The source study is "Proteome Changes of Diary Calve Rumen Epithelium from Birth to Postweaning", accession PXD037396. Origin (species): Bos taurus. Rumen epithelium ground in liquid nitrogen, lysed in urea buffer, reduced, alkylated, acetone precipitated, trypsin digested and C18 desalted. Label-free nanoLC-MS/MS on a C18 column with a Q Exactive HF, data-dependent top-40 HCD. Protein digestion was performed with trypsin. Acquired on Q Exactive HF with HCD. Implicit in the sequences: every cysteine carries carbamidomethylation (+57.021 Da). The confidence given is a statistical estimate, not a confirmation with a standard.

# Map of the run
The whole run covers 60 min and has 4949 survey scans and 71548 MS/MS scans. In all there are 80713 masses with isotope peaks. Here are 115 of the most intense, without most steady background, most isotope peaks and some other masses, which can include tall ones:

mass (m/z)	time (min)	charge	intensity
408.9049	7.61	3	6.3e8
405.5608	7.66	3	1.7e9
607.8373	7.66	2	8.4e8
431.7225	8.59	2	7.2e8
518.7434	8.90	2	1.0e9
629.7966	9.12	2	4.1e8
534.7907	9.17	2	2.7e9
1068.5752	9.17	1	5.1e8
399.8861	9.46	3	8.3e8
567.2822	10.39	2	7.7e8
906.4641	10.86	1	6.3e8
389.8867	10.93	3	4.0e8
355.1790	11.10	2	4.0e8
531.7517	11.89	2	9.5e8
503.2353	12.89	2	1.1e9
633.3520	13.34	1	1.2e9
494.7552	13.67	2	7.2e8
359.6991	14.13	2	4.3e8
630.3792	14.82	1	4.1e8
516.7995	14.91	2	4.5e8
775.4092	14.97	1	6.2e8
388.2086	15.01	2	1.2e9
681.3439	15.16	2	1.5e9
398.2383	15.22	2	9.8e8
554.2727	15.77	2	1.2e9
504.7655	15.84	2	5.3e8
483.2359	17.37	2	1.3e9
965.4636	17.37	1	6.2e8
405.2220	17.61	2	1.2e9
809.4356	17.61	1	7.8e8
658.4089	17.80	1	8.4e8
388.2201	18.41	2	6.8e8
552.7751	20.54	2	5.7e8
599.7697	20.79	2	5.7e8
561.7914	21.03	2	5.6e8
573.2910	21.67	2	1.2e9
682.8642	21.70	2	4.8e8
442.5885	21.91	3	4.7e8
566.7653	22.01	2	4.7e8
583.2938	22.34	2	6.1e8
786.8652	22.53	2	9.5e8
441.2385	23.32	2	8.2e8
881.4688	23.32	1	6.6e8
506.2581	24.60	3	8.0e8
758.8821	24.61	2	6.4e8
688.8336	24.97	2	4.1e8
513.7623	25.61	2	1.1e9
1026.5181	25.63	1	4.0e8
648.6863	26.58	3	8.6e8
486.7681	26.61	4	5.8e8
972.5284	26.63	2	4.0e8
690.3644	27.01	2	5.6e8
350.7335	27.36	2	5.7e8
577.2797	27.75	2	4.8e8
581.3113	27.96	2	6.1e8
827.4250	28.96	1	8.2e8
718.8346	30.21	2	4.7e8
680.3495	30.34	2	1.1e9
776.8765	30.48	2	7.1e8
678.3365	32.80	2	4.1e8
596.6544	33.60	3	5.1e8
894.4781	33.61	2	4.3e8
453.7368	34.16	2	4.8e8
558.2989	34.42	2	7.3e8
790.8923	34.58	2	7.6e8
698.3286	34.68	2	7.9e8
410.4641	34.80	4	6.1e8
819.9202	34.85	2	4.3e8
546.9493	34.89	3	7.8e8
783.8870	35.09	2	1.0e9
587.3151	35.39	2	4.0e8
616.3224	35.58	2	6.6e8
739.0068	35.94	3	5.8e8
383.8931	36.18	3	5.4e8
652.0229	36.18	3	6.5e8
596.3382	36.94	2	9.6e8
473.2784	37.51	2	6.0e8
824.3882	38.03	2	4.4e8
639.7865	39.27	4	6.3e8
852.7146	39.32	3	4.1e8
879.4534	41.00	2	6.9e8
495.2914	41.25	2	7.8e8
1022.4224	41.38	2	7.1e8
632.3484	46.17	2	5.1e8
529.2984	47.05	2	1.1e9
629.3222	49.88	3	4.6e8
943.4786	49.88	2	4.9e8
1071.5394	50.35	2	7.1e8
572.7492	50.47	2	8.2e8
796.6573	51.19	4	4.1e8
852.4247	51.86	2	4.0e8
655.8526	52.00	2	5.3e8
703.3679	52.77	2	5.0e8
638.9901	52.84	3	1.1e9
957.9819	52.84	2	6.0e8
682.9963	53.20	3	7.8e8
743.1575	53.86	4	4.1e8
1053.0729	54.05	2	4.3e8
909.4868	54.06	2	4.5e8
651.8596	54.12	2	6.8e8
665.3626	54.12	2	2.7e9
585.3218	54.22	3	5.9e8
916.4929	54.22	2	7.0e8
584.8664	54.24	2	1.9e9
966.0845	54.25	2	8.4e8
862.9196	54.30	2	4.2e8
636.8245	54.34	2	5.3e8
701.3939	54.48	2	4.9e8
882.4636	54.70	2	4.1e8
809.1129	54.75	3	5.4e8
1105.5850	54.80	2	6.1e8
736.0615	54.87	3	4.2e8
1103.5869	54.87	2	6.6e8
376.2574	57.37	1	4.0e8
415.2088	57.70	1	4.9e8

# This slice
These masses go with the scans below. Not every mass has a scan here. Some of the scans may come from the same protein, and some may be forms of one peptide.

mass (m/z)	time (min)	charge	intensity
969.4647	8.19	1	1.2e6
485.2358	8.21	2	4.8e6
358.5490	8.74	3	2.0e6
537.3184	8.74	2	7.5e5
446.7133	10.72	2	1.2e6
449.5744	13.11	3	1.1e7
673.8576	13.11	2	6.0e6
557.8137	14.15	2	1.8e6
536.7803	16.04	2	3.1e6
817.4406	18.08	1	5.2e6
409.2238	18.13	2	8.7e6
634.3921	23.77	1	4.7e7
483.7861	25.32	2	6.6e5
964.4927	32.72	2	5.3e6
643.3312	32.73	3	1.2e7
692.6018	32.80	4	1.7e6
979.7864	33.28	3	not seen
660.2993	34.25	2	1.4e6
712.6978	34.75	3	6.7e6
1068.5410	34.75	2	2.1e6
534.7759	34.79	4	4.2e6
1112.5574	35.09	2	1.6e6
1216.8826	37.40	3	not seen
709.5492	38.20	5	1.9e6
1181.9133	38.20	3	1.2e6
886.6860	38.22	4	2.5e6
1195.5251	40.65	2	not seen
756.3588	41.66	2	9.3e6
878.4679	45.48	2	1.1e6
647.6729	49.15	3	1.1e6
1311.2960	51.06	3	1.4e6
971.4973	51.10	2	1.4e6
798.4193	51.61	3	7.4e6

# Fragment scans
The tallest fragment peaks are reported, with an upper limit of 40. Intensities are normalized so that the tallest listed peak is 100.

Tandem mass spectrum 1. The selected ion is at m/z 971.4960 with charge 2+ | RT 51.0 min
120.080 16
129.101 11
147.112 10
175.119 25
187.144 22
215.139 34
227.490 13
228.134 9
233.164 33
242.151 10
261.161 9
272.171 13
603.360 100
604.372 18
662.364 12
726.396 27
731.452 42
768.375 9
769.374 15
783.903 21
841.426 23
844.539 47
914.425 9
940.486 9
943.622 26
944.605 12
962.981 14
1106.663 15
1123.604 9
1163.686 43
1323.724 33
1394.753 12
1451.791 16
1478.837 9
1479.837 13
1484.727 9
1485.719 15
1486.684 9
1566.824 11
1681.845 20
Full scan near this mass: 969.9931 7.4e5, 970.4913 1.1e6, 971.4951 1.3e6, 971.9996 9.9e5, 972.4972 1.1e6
Fragment assignments:
ion	m/z
imm F	120.080
y1	175.119
a2	233.164
b2	261.161
y5	603.360
y11++	662.364
y13++	726.396
y6	731.452
y14++	783.903
y15++	841.426
y7	844.539
y8	943.622
prec-NH3++	962.981
y9	1106.663
y10	1163.686
y11	1323.724
y12	1394.753
y13	1451.791
y14	1566.824
y15	1681.845
Putative IDs:
#1 FLDN[+0.9840]GACGYVLKPAFLR (prob. 99%)

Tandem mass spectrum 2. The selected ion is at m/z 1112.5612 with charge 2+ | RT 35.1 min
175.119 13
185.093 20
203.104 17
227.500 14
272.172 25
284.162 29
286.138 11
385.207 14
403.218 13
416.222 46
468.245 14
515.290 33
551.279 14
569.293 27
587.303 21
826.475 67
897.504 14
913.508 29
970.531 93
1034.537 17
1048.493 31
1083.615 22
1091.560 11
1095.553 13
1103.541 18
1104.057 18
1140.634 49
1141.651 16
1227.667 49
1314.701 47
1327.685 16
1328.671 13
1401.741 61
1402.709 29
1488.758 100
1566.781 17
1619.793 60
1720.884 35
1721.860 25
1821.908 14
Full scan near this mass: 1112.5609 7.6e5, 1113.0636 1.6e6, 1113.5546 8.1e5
Fragment assignments:
ion	m/z
y1	175.119
b2-H2O	185.093
b2	203.104
y2	272.172
b3-H2O	284.162
int. SPT	286.138
b4-H2O	385.207
b4	403.218
y4	416.222
y5	515.290
b6-H2O	587.303
y8	826.475
y9	913.508
y10	970.531
y11	1083.615
prec-H2O++	1103.541
prec-NH3++	1104.057
y12	1140.634
y13	1227.667
y14	1314.701
y15	1401.741
y16	1488.758
y17	1619.793
y19	1821.908
Putative IDs:
#1 TTVTTTMSSSSGLGSPTIVGSPR (prob. 99%)

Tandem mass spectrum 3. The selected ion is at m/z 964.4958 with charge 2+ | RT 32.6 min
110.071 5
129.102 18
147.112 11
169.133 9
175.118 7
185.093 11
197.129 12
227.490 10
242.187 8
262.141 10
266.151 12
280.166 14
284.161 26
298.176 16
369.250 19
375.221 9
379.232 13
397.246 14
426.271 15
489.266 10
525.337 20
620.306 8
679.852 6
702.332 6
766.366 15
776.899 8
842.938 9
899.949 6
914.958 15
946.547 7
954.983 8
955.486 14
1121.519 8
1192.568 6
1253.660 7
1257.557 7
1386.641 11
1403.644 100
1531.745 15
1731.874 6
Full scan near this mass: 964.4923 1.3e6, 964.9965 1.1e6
Fragment assignments:
ion	m/z
y1-H2O	129.102
y1	147.112
a2	169.133
int. PS	185.093
b2	197.129
int. IK	242.187
y2	262.141
b3-H2O	266.151
int. PSI-H2O	280.166
b3	284.161
int. PSI	298.176
a4	369.250
y3	375.221
b4-H2O	379.232
b4	397.246
int. PSIK	426.271
y4	489.266
b5	525.337
y5	620.306
y13++	702.332
y14++	766.366
y17++	914.958
prec-H2O++	955.486
y10	1121.519
y11	1192.568
y13-NH3	1386.641
y13	1403.644
y14	1531.745
y16	1731.874
Putative IDs:
#1 VPSIKPNAGEESVMNLDK (prob. 99%)

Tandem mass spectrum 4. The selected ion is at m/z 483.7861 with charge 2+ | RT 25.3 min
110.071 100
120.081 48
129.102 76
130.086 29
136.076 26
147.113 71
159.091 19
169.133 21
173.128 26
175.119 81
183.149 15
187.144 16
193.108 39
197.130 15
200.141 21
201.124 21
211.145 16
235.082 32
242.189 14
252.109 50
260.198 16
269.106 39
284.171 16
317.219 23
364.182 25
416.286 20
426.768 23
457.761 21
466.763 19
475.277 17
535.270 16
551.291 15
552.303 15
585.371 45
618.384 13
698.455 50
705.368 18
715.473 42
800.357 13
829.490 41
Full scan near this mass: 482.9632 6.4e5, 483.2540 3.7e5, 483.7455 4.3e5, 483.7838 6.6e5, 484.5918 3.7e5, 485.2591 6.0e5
Fragment assignments:
ion	m/z
imm H	110.071
y1-H2O	129.102
y1-NH3	130.086
y1	147.113
b2-NH3	235.082
y2-H2O	242.189
b2	252.109
y2	260.198
y3	317.219
y4	416.286
y8++	426.768
prec-NH3++	475.277
b5	551.291
y7-NH3	698.455
y7	715.473
Putative IDs:
#1 NHSLVVGLK (prob. 99%)

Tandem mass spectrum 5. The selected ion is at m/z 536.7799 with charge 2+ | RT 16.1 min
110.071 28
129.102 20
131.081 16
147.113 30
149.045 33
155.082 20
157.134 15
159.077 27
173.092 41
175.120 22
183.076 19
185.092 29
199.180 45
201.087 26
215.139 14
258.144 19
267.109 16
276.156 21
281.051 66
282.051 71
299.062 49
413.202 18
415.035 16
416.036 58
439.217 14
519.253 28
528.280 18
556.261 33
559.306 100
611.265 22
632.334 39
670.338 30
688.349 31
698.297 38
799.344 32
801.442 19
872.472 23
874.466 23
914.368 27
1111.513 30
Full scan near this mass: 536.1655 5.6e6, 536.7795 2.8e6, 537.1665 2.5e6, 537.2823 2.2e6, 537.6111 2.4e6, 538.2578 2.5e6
Fragment assignments:
ion	m/z
y1-H2O	129.102
y1	147.113
a2	173.092
b2-H2O	183.076
b2	201.087
y2-H2O	258.144
y2	276.156
int. EPSV	413.202
y5	559.306
y6-H2O	670.338
y6	688.349
y7	801.442
y8	872.472
Putative IDs:
#1 EAALEPSVEK (prob. 99%)

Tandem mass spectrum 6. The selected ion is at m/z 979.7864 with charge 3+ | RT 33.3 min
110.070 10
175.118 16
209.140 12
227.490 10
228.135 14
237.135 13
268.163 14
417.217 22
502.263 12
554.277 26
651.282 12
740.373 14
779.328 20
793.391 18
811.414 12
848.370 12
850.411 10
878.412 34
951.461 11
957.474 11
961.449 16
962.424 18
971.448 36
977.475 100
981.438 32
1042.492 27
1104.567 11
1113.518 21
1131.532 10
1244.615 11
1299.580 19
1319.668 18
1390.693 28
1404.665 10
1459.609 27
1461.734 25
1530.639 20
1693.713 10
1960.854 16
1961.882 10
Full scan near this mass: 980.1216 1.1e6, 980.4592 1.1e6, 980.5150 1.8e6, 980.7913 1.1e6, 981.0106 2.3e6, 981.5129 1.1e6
Fragment assignments:
ion	m/z
imm H	110.070
y1	175.118
a2	209.140
int. QV	228.135
b2	237.135
int. PGL	268.163
y4	417.217
int. PGLYA	502.263
y5	554.277
b6	651.282
y7	740.373
b7	779.328
y8-H2O	793.391
y8	811.414
a8	850.411
b8	878.412
y9	971.448
b9	977.475
y10	1042.492
y11	1113.518
b11	1131.532
b12	1244.615
y13	1299.580
b13-NH3	1390.693
y14	1459.609
b14-NH3	1461.734
y15	1530.639
y16	1693.713
y19	1960.854
Putative IDs:
#1 HVNGQDQVVPGLYACGEAACASVHGANR (prob. 99%)

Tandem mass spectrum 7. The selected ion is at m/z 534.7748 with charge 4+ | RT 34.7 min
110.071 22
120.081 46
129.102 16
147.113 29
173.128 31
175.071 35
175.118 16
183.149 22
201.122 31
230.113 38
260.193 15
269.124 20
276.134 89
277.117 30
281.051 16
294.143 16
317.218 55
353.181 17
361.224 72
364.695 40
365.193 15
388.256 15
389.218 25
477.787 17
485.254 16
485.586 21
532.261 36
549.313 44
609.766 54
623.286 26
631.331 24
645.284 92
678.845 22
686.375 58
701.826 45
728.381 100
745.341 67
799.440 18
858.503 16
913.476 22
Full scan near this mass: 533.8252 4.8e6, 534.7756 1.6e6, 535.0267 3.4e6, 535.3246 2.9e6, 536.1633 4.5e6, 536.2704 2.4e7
Fragment assignments:
ion	m/z
imm H	110.071
a2	175.071
y1	175.118
y6++	364.695
y4	532.261
y5	631.331
y6	728.381
Putative IDs:
#1 DSTLSLHLSTPANAPVGHYR (prob. 90%)

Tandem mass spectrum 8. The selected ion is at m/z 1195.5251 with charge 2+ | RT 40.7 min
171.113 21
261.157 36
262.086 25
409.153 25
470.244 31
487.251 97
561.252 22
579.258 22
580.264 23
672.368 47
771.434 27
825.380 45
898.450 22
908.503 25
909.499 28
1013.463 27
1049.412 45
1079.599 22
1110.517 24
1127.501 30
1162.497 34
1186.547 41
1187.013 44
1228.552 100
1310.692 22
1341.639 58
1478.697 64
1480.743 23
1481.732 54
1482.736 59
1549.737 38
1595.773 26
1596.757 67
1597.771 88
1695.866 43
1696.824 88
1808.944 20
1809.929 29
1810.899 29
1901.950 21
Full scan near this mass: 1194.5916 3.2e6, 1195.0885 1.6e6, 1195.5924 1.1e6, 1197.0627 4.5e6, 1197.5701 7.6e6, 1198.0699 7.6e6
Fragment assignments:
ion	m/z
y4	470.244
y7	825.380
y16++	898.450
y9	1013.463
b9	1049.412
y10	1127.501
b10	1162.497
prec-NH3++	1187.013
y11	1228.552
y12	1341.639
y13	1478.697
y14	1549.737
y15	1696.824
Putative IDs:
#1 GCDFDVFAHITNSTPEEHTGR (prob. 99%)

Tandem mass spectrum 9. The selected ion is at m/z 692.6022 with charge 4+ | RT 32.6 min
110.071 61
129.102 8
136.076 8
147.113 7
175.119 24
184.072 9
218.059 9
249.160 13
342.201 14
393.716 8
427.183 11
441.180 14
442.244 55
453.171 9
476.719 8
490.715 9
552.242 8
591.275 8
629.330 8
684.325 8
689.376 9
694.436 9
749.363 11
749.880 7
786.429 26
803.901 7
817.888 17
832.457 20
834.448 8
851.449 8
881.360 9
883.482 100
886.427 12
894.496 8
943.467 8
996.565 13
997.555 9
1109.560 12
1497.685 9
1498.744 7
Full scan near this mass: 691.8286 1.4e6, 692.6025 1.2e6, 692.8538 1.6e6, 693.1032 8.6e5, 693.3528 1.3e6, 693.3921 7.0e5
Fragment assignments:
ion	m/z
imm H	110.071
imm Y	136.076
y1	175.119
b2	218.059
y7++	393.716
b8++	441.180
y8++	442.244
b9++	490.715
b15+++	591.275
y6	689.376
b13++	749.363
y7	786.429
b14++	817.888
b8	881.360
y8	883.482
b15++	886.427
y15++	894.496
y9	996.565
Putative IDs:
#1 GCGPEKDHVYLQLHHLPPAQLAMR (prob. 90%)

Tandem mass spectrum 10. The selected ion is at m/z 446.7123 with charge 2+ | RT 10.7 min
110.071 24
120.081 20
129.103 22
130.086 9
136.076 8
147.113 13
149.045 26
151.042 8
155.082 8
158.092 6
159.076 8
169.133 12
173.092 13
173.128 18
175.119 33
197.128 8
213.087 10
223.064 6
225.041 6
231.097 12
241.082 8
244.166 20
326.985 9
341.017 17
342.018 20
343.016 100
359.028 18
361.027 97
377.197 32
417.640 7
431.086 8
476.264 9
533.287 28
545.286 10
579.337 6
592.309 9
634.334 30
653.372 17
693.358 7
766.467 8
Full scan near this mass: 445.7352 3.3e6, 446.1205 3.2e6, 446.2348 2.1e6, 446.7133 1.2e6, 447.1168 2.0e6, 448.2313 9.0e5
Fragment assignments:
ion	m/z
y1-NH3	158.092
y1	175.119
a2	231.097
b2-H2O	241.082
y3	377.197
y4	476.264
y5	533.287
y6	634.334
Putative IDs:
#1 EETGVAMR (prob. 99%)

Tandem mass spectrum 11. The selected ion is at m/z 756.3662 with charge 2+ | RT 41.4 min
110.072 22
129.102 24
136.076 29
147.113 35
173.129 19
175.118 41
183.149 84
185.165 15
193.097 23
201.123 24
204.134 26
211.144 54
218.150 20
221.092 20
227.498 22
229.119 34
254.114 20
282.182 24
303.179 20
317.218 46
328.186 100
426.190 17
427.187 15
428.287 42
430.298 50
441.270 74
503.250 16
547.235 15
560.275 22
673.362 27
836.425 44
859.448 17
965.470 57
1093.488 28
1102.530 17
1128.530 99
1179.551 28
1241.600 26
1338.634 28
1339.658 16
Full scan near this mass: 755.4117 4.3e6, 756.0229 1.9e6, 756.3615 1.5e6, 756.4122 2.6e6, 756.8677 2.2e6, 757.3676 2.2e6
Fragment assignments: no ion series assigned
Putative IDs: not identified

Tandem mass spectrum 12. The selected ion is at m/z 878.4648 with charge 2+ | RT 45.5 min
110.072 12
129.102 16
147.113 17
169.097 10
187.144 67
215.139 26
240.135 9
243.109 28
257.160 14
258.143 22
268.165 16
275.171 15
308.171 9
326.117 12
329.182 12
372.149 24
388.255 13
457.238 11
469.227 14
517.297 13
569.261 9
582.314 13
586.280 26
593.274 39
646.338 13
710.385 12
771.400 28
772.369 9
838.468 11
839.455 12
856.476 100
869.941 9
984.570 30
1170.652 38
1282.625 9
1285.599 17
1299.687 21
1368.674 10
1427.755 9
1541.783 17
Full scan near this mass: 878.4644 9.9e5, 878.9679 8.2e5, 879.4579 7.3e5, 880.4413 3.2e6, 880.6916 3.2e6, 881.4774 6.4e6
Fragment assignments:
ion	m/z
y1-H2O	129.102
y1	147.113
a2	187.144
b2	215.139
int. NQ	243.109
y2-H2O	257.160
y2-NH3	258.143
y2	275.171
b3	329.182
int. NQE	372.149
y3	388.255
b4	457.238
int. PIEE	469.227
y4	517.297
b5-NH3	569.261
int. PIEEL	582.314
b5	586.280
y5	646.338
y12++	771.400
b6	772.369
y7-H2O	838.468
y7-NH3	839.455
y7	856.476
y8	984.570
y9	1170.652
y10	1299.687
b11	1368.674
y11	1427.755
y12	1541.783
Putative IDs:
#1 TINQEWKPIEELQK (prob. 99%)

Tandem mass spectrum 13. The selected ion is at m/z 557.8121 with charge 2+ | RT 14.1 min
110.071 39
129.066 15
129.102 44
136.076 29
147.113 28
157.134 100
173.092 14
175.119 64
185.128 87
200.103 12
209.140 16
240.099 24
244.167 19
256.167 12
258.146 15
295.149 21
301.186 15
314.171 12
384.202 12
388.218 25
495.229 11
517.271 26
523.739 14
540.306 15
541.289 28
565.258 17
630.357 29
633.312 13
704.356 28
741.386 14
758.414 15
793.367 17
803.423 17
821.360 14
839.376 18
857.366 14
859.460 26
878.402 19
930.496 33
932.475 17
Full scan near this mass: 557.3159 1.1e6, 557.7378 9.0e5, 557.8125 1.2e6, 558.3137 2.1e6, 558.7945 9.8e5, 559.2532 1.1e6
Fragment assignments:
ion	m/z
y1-H2O	129.102
y1	147.113
a2	157.134
b2	185.128
b3	256.167
y2-NH3	258.146
y4	517.271
y5	630.357
y6-NH3	741.386
y6	758.414
y7	859.460
y8	930.496
Putative IDs:
#1 ALATQLNQQK (prob. 99%)

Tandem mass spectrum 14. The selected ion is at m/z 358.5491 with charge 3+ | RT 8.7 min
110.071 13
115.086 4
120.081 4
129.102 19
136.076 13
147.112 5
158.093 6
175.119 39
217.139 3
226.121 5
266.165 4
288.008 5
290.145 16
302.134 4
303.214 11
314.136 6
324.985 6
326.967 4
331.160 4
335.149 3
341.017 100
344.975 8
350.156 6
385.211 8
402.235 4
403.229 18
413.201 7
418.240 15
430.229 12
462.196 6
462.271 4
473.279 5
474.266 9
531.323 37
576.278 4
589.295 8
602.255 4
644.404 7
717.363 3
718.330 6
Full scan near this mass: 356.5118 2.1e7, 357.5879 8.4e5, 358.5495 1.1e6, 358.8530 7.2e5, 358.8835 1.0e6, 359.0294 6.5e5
Fragment assignments:
ion	m/z
y1-H2O	129.102
y1	147.112
y4++	266.165
int. SDV	302.134
y2	303.214
b3-NH3	314.136
b3	331.160
a4	402.235
b4-NH3	413.201
y3	418.240
b4	430.229
y4	531.323
y5	644.404
Putative IDs:
#1 KSDVILDRK (prob. 99%)

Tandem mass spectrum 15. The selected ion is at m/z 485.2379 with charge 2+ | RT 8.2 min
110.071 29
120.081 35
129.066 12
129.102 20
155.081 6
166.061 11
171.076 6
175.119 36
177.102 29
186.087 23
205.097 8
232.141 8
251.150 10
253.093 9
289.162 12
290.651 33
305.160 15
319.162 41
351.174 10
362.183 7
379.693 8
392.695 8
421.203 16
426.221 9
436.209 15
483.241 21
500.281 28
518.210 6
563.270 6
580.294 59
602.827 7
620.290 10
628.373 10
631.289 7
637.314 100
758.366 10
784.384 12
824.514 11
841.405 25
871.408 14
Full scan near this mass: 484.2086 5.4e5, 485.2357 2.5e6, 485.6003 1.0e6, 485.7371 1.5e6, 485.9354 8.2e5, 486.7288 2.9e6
Fragment assignments:
ion	m/z
imm H	110.071
imm F	120.081
b2	129.066
int. GP	155.081
y1	175.119
int. GF-CO	177.102
b3	186.087
int. GF	205.097
y2	289.162
y5++	290.651
y6++	319.162
y7++	392.695
y8++	421.203
y3	426.221
y4	483.241
y5-NH3	563.270
y5	580.294
y6-NH3	620.290
y6	637.314
y7	784.384
y8	841.405
Putative IDs:
#1 GAGFGPGHNR (prob. 99%)

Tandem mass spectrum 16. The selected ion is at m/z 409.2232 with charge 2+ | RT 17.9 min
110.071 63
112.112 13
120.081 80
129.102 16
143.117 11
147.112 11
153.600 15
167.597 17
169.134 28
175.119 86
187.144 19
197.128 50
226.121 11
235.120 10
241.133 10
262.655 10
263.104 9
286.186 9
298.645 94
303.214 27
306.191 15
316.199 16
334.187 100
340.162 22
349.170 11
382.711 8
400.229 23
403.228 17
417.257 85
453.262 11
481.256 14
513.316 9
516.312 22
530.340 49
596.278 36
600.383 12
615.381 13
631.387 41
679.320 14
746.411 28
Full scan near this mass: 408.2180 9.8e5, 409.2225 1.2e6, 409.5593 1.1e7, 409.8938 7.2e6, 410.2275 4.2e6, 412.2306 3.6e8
Fragment assignments:
ion	m/z
y1	175.119
y3	403.228
y4	516.312
y5	615.381
Putative IDs:
#1 SDVILDR (prob. 90%)
Likely also present: HESGKGTLRNK, 3+, precursor 409.56. Ions: y1 147.112, y3 417.257, y4 530.340, b6 596.278, y5 631.387

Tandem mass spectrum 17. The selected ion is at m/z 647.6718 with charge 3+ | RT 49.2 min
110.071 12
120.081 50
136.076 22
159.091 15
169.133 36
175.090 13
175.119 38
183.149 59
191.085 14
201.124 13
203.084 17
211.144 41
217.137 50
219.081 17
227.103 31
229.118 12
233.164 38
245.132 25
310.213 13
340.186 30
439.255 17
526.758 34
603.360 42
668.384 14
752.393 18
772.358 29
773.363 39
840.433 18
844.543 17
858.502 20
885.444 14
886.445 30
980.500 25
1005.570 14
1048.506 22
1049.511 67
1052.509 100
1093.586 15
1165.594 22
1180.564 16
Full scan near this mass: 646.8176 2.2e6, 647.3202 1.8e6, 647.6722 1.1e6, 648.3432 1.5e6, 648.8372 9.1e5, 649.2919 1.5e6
Compared with scan 1, the neutral mass is about 0.98 Da lighter. Recurring here: scan 1's y1, y5 and y7.
Fragment assignments:
ion	m/z
imm F	120.081
imm Y	136.076
y1	175.119
a2	233.164
y5	603.360
y7	844.543
Putative IDs:
#1 FLDNGACGYVLKPAFLR (prob. 60%)

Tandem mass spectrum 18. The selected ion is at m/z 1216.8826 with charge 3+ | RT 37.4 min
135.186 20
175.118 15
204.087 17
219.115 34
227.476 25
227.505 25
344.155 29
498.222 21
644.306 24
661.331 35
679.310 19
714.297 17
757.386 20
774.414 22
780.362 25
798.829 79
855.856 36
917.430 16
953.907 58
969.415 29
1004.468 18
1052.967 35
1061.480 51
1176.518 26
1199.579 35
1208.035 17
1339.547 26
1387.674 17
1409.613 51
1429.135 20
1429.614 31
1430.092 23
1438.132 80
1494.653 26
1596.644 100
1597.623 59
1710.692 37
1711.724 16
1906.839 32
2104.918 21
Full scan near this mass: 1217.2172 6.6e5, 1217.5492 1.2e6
Fragment assignments:
ion	m/z
y1	175.118
b2	219.115
int. TNQ	344.155
int. PVEGD	498.222
b6-NH3	644.306
b6	661.331
y6	679.310
b7-NH3	757.386
b7	774.414
y7	780.362
y14++	798.829
y15++	855.856
y8	917.430
y17++	953.907
y9	1004.468
y19++	1052.967
y10	1061.480
y11	1176.518
y12	1339.547
y26++	1409.613
y27-H2O++	1429.135
y27-NH3++	1429.614
y27++	1438.132
y28++	1494.653
y14	1596.644
y15	1710.692
y17	1906.839
y19	2104.918
Putative IDs:
#1 FAVTNQIGPVEGDSEPTPVNPCYDGSHTCATTAR (prob. 90%)

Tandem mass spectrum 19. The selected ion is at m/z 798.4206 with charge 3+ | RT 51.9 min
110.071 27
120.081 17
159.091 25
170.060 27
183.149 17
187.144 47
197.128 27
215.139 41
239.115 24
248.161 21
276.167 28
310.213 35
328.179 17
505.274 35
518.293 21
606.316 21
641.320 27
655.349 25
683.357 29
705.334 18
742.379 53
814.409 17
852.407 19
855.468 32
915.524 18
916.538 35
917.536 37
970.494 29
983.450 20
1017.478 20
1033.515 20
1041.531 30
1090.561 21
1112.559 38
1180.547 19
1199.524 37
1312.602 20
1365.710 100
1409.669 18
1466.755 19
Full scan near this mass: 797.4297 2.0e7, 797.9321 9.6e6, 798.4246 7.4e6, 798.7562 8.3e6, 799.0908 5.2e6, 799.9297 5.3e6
Fragment assignments:
ion	m/z
imm H	110.071
a2	187.144
b2-H2O	197.128
b2	215.139
int. HT	239.115
y2	276.167
b3-H2O	310.213
y5++	328.179
y4	518.293
b5	606.316
y5	655.349
y13++	683.357
y6	742.379
y7	855.468
y8	970.494
y19++	1033.515
y9	1041.531
y10	1112.559
y13	1365.710
y14	1466.755
Putative IDs:
#1 LTLYDIAHTPGVAADLSHIETR (prob. 99%)
Likely also present: WPLSEMGDGVFETK, 2+, precursor 798.37. Ions: y2 248.161, y8 852.407, y9 983.450, y11 1199.524, y12 1312.602, y13 1409.669

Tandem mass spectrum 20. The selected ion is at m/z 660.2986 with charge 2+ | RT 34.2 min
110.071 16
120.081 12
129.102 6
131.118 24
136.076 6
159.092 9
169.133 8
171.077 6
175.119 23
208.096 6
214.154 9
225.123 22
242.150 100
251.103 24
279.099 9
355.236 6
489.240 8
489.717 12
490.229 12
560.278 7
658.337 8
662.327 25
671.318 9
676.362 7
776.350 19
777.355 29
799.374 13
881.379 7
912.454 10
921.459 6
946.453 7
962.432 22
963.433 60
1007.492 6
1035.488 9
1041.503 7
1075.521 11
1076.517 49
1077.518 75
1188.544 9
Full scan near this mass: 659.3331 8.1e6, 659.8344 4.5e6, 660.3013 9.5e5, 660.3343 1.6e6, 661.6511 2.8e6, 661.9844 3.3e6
Fragment assignments:
ion	m/z
imm Y	136.076
y1	175.119
a2	251.103
b2	279.099
y5	671.318
y6	799.374
b7	881.379
y7	912.454
y8	1041.503
Putative IDs:
#1 DYELQTMTYR (prob. 99%)

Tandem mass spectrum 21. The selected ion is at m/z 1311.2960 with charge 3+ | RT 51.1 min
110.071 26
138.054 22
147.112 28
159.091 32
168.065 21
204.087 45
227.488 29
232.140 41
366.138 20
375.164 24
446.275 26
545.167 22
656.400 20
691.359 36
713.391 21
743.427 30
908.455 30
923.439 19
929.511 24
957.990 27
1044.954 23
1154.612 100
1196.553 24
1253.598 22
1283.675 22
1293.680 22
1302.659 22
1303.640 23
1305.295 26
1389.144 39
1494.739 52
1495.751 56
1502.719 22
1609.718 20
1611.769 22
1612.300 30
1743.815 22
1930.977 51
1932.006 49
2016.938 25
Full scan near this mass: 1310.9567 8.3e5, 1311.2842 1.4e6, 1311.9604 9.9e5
Fragment assignments:
ion	m/z
imm H	110.071
y1	147.112
imm W	159.091
int. PYN	375.164
y3	446.275
y16++	908.455
y8	929.511
y17++	957.990
y10	1154.612
y33+++	1253.598
prec-NH3+++	1305.295
b25++	1389.144
y13	1494.739
y13 M+1	1495.751
b13	1502.719
b18	2016.938
Putative IDs:
#1 ATPYNYPVPLRDDGNMPDVPSHPQDPQGPSLEWLK via the M+1 peak (prob. 55%)

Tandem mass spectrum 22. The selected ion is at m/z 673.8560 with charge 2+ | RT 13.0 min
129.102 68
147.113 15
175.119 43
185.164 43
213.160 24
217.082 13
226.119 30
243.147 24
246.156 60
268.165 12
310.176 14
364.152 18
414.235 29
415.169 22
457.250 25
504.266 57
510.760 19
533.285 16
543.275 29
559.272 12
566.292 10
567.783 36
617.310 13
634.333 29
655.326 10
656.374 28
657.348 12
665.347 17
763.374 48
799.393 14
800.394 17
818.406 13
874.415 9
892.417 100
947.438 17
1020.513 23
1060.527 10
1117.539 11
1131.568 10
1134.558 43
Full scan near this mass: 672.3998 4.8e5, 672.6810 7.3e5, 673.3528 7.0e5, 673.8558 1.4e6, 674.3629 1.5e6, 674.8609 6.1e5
Against scan 10, the neutral mass is about 454.29 Da heavier. The peaks in common include that scan's y1, y5 and y6.
Fragment assignments:
ion	m/z
y1	175.119
a2	185.164
b2	213.160
int. NK	243.147
b3-NH3	310.176
y9++	510.760
y5	533.285
y10-NH3++	559.272
y10++	567.783
y11++	617.310
y6	634.333
prec-NH3++	665.347
y7	763.374
y8-H2O	874.415
y8	892.417
y9	1020.513
y10-NH3	1117.539
y10	1134.558
Putative IDs:
#1 LVNKEETGVAMR (prob. 99%)

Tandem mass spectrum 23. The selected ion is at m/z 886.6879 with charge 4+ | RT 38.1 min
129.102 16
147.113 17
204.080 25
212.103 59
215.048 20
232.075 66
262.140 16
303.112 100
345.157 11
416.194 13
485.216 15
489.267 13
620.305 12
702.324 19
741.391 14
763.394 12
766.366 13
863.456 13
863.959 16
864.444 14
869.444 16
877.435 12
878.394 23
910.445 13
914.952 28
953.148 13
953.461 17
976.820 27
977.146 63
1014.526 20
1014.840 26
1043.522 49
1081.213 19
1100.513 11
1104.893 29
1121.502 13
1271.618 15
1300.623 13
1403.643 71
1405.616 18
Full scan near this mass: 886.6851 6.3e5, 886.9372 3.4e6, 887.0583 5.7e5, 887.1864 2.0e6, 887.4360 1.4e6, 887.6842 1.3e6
Compared with scan 3, this peptide measures about 1615.75 Da heavier. Shared peaks include scan 3's y2, y4, y5, y10, y13, y13++, y14++ and y17++.
Fragment assignments:
ion	m/z
y1-H2O	129.102
y1	147.113
a2	204.080
int. PN	212.103
b2	232.075
y2	262.140
b3	303.112
int. CAL	345.157
b4	416.194
b5-H2O	485.216
y4	489.267
y5	620.305
y13++	702.324
y14++	766.366
y17++	914.952
y26+++	953.148
y27+++	976.820
y27+++ M+1	977.146
y28+++	1014.526
y29+++	1043.522
y30+++	1081.213
y31+++	1104.893
y10	1121.502
y13	1403.643
Putative IDs:
#1 ACALSIAESCRPGDKVPSIKPNAGEESVMNLDK (prob. 90%)

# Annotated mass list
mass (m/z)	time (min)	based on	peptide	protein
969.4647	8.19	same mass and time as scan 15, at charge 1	GAGFGPGHNR	OCIAD2
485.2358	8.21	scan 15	GAGFGPGHNR	OCIAD2
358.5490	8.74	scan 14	KSDVILDRK	C10H15orf48
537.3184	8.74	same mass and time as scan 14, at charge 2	KSDVILDRK	C10H15orf48
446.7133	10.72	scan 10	EETGVAMR	TGM2
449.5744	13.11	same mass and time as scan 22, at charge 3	LVNKEETGVAMR	TGM2
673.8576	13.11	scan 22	LVNKEETGVAMR	TGM2
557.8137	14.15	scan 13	ALATQLNQQK	DST
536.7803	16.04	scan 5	EAALEPSVEK	GHITM
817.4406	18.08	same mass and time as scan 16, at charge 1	SDVILDR	C10H15orf48
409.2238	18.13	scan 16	SDVILDR	C10H15orf48
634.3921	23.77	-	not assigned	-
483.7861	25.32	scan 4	NHSLVVGLK	TGM2
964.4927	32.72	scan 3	VPSIKPNAGEESVMNLDK	SDHA
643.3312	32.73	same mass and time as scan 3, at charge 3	VPSIKPNAGEESVMNLDK	SDHA
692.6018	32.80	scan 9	GCGPEKDHVYLQLHHLPPAQLAMR	SDHA
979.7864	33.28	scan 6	HVNGQDQVVPGLYACGEAACASVHGANR	a variant or close relative of SDHA
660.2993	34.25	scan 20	DYELQTMTYR	DST
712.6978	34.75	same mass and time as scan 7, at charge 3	DSTLSLHLSTPANAPVGHYR	TGM2
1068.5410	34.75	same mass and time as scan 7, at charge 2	DSTLSLHLSTPANAPVGHYR	TGM2
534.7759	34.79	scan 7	DSTLSLHLSTPANAPVGHYR	TGM2
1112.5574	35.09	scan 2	TTVTTTMSSSSGLGSPTIVGSPR	MYADM
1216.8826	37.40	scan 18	FAVTNQIGPVEGDSEPTPVNPCYDGSHTCATTAR	NID2
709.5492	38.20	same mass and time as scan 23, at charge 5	ACALSIAESCRPGDKVPSIKPNAGEESVMNLDK	SDHA
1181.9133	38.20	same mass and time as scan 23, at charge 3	ACALSIAESCRPGDKVPSIKPNAGEESVMNLDK	SDHA
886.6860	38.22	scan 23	ACALSIAESCRPGDKVPSIKPNAGEESVMNLDK	SDHA
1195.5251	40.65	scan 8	GCDFDVFAHITNSTPEEHTGR	TGM2
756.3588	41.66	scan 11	not assigned	-
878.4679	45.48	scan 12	TINQEWKPIEELQK	C10H15orf48
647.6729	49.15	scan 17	FLDNGACGYVLKPAFLR (uncertain)	PLCD1, if the peptide is right
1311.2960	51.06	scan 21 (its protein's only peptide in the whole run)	ATPYNYPVPLRDDGNMPDVPSHPQDPQGPSLEWLK via the M+1 peak (uncertain)	NADH dehydrogenase [ubiquinone] 1 alpha subcomplex subunit 3 (A0AAF6YRD4), if the peptide is right (rests on one peptide)
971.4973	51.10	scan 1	FLDN[+0.9840]GACGYVLKPAFLR	PLCD1
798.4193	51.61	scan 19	LTLYDIAHTPGVAADLSHIETR	MDH2

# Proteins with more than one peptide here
- Scans 3, 6, 9 and 23: 4 peptides of Succinate dehydrogenase [ubiquinone] flavoprotein subunit, mitochondrial (SDHA, P31039) or of its close relatives.
- Scans 4, 7, 8, 10 and 22: 5 peptides of Protein-glutamine gamma-glutamyltransferase 2 (TGM2, P51176). These scans cover residues 97-116, 417-425, 465-476 and 486-506 of its 687 residues.
- Scans 12, 14 and 16: 3 peptides of Chromosome 10 C15orf48 homolog (C10H15orf48, A5PK67). These scans cover residues 37-45 and 64-77 of its 83 residues.
- Scans 13 and 20: 2 peptides of Dystonin (DST, A0AAA9SX66). These scans cover residues 1000-1009 and 1038-1047 of its 7267 residues.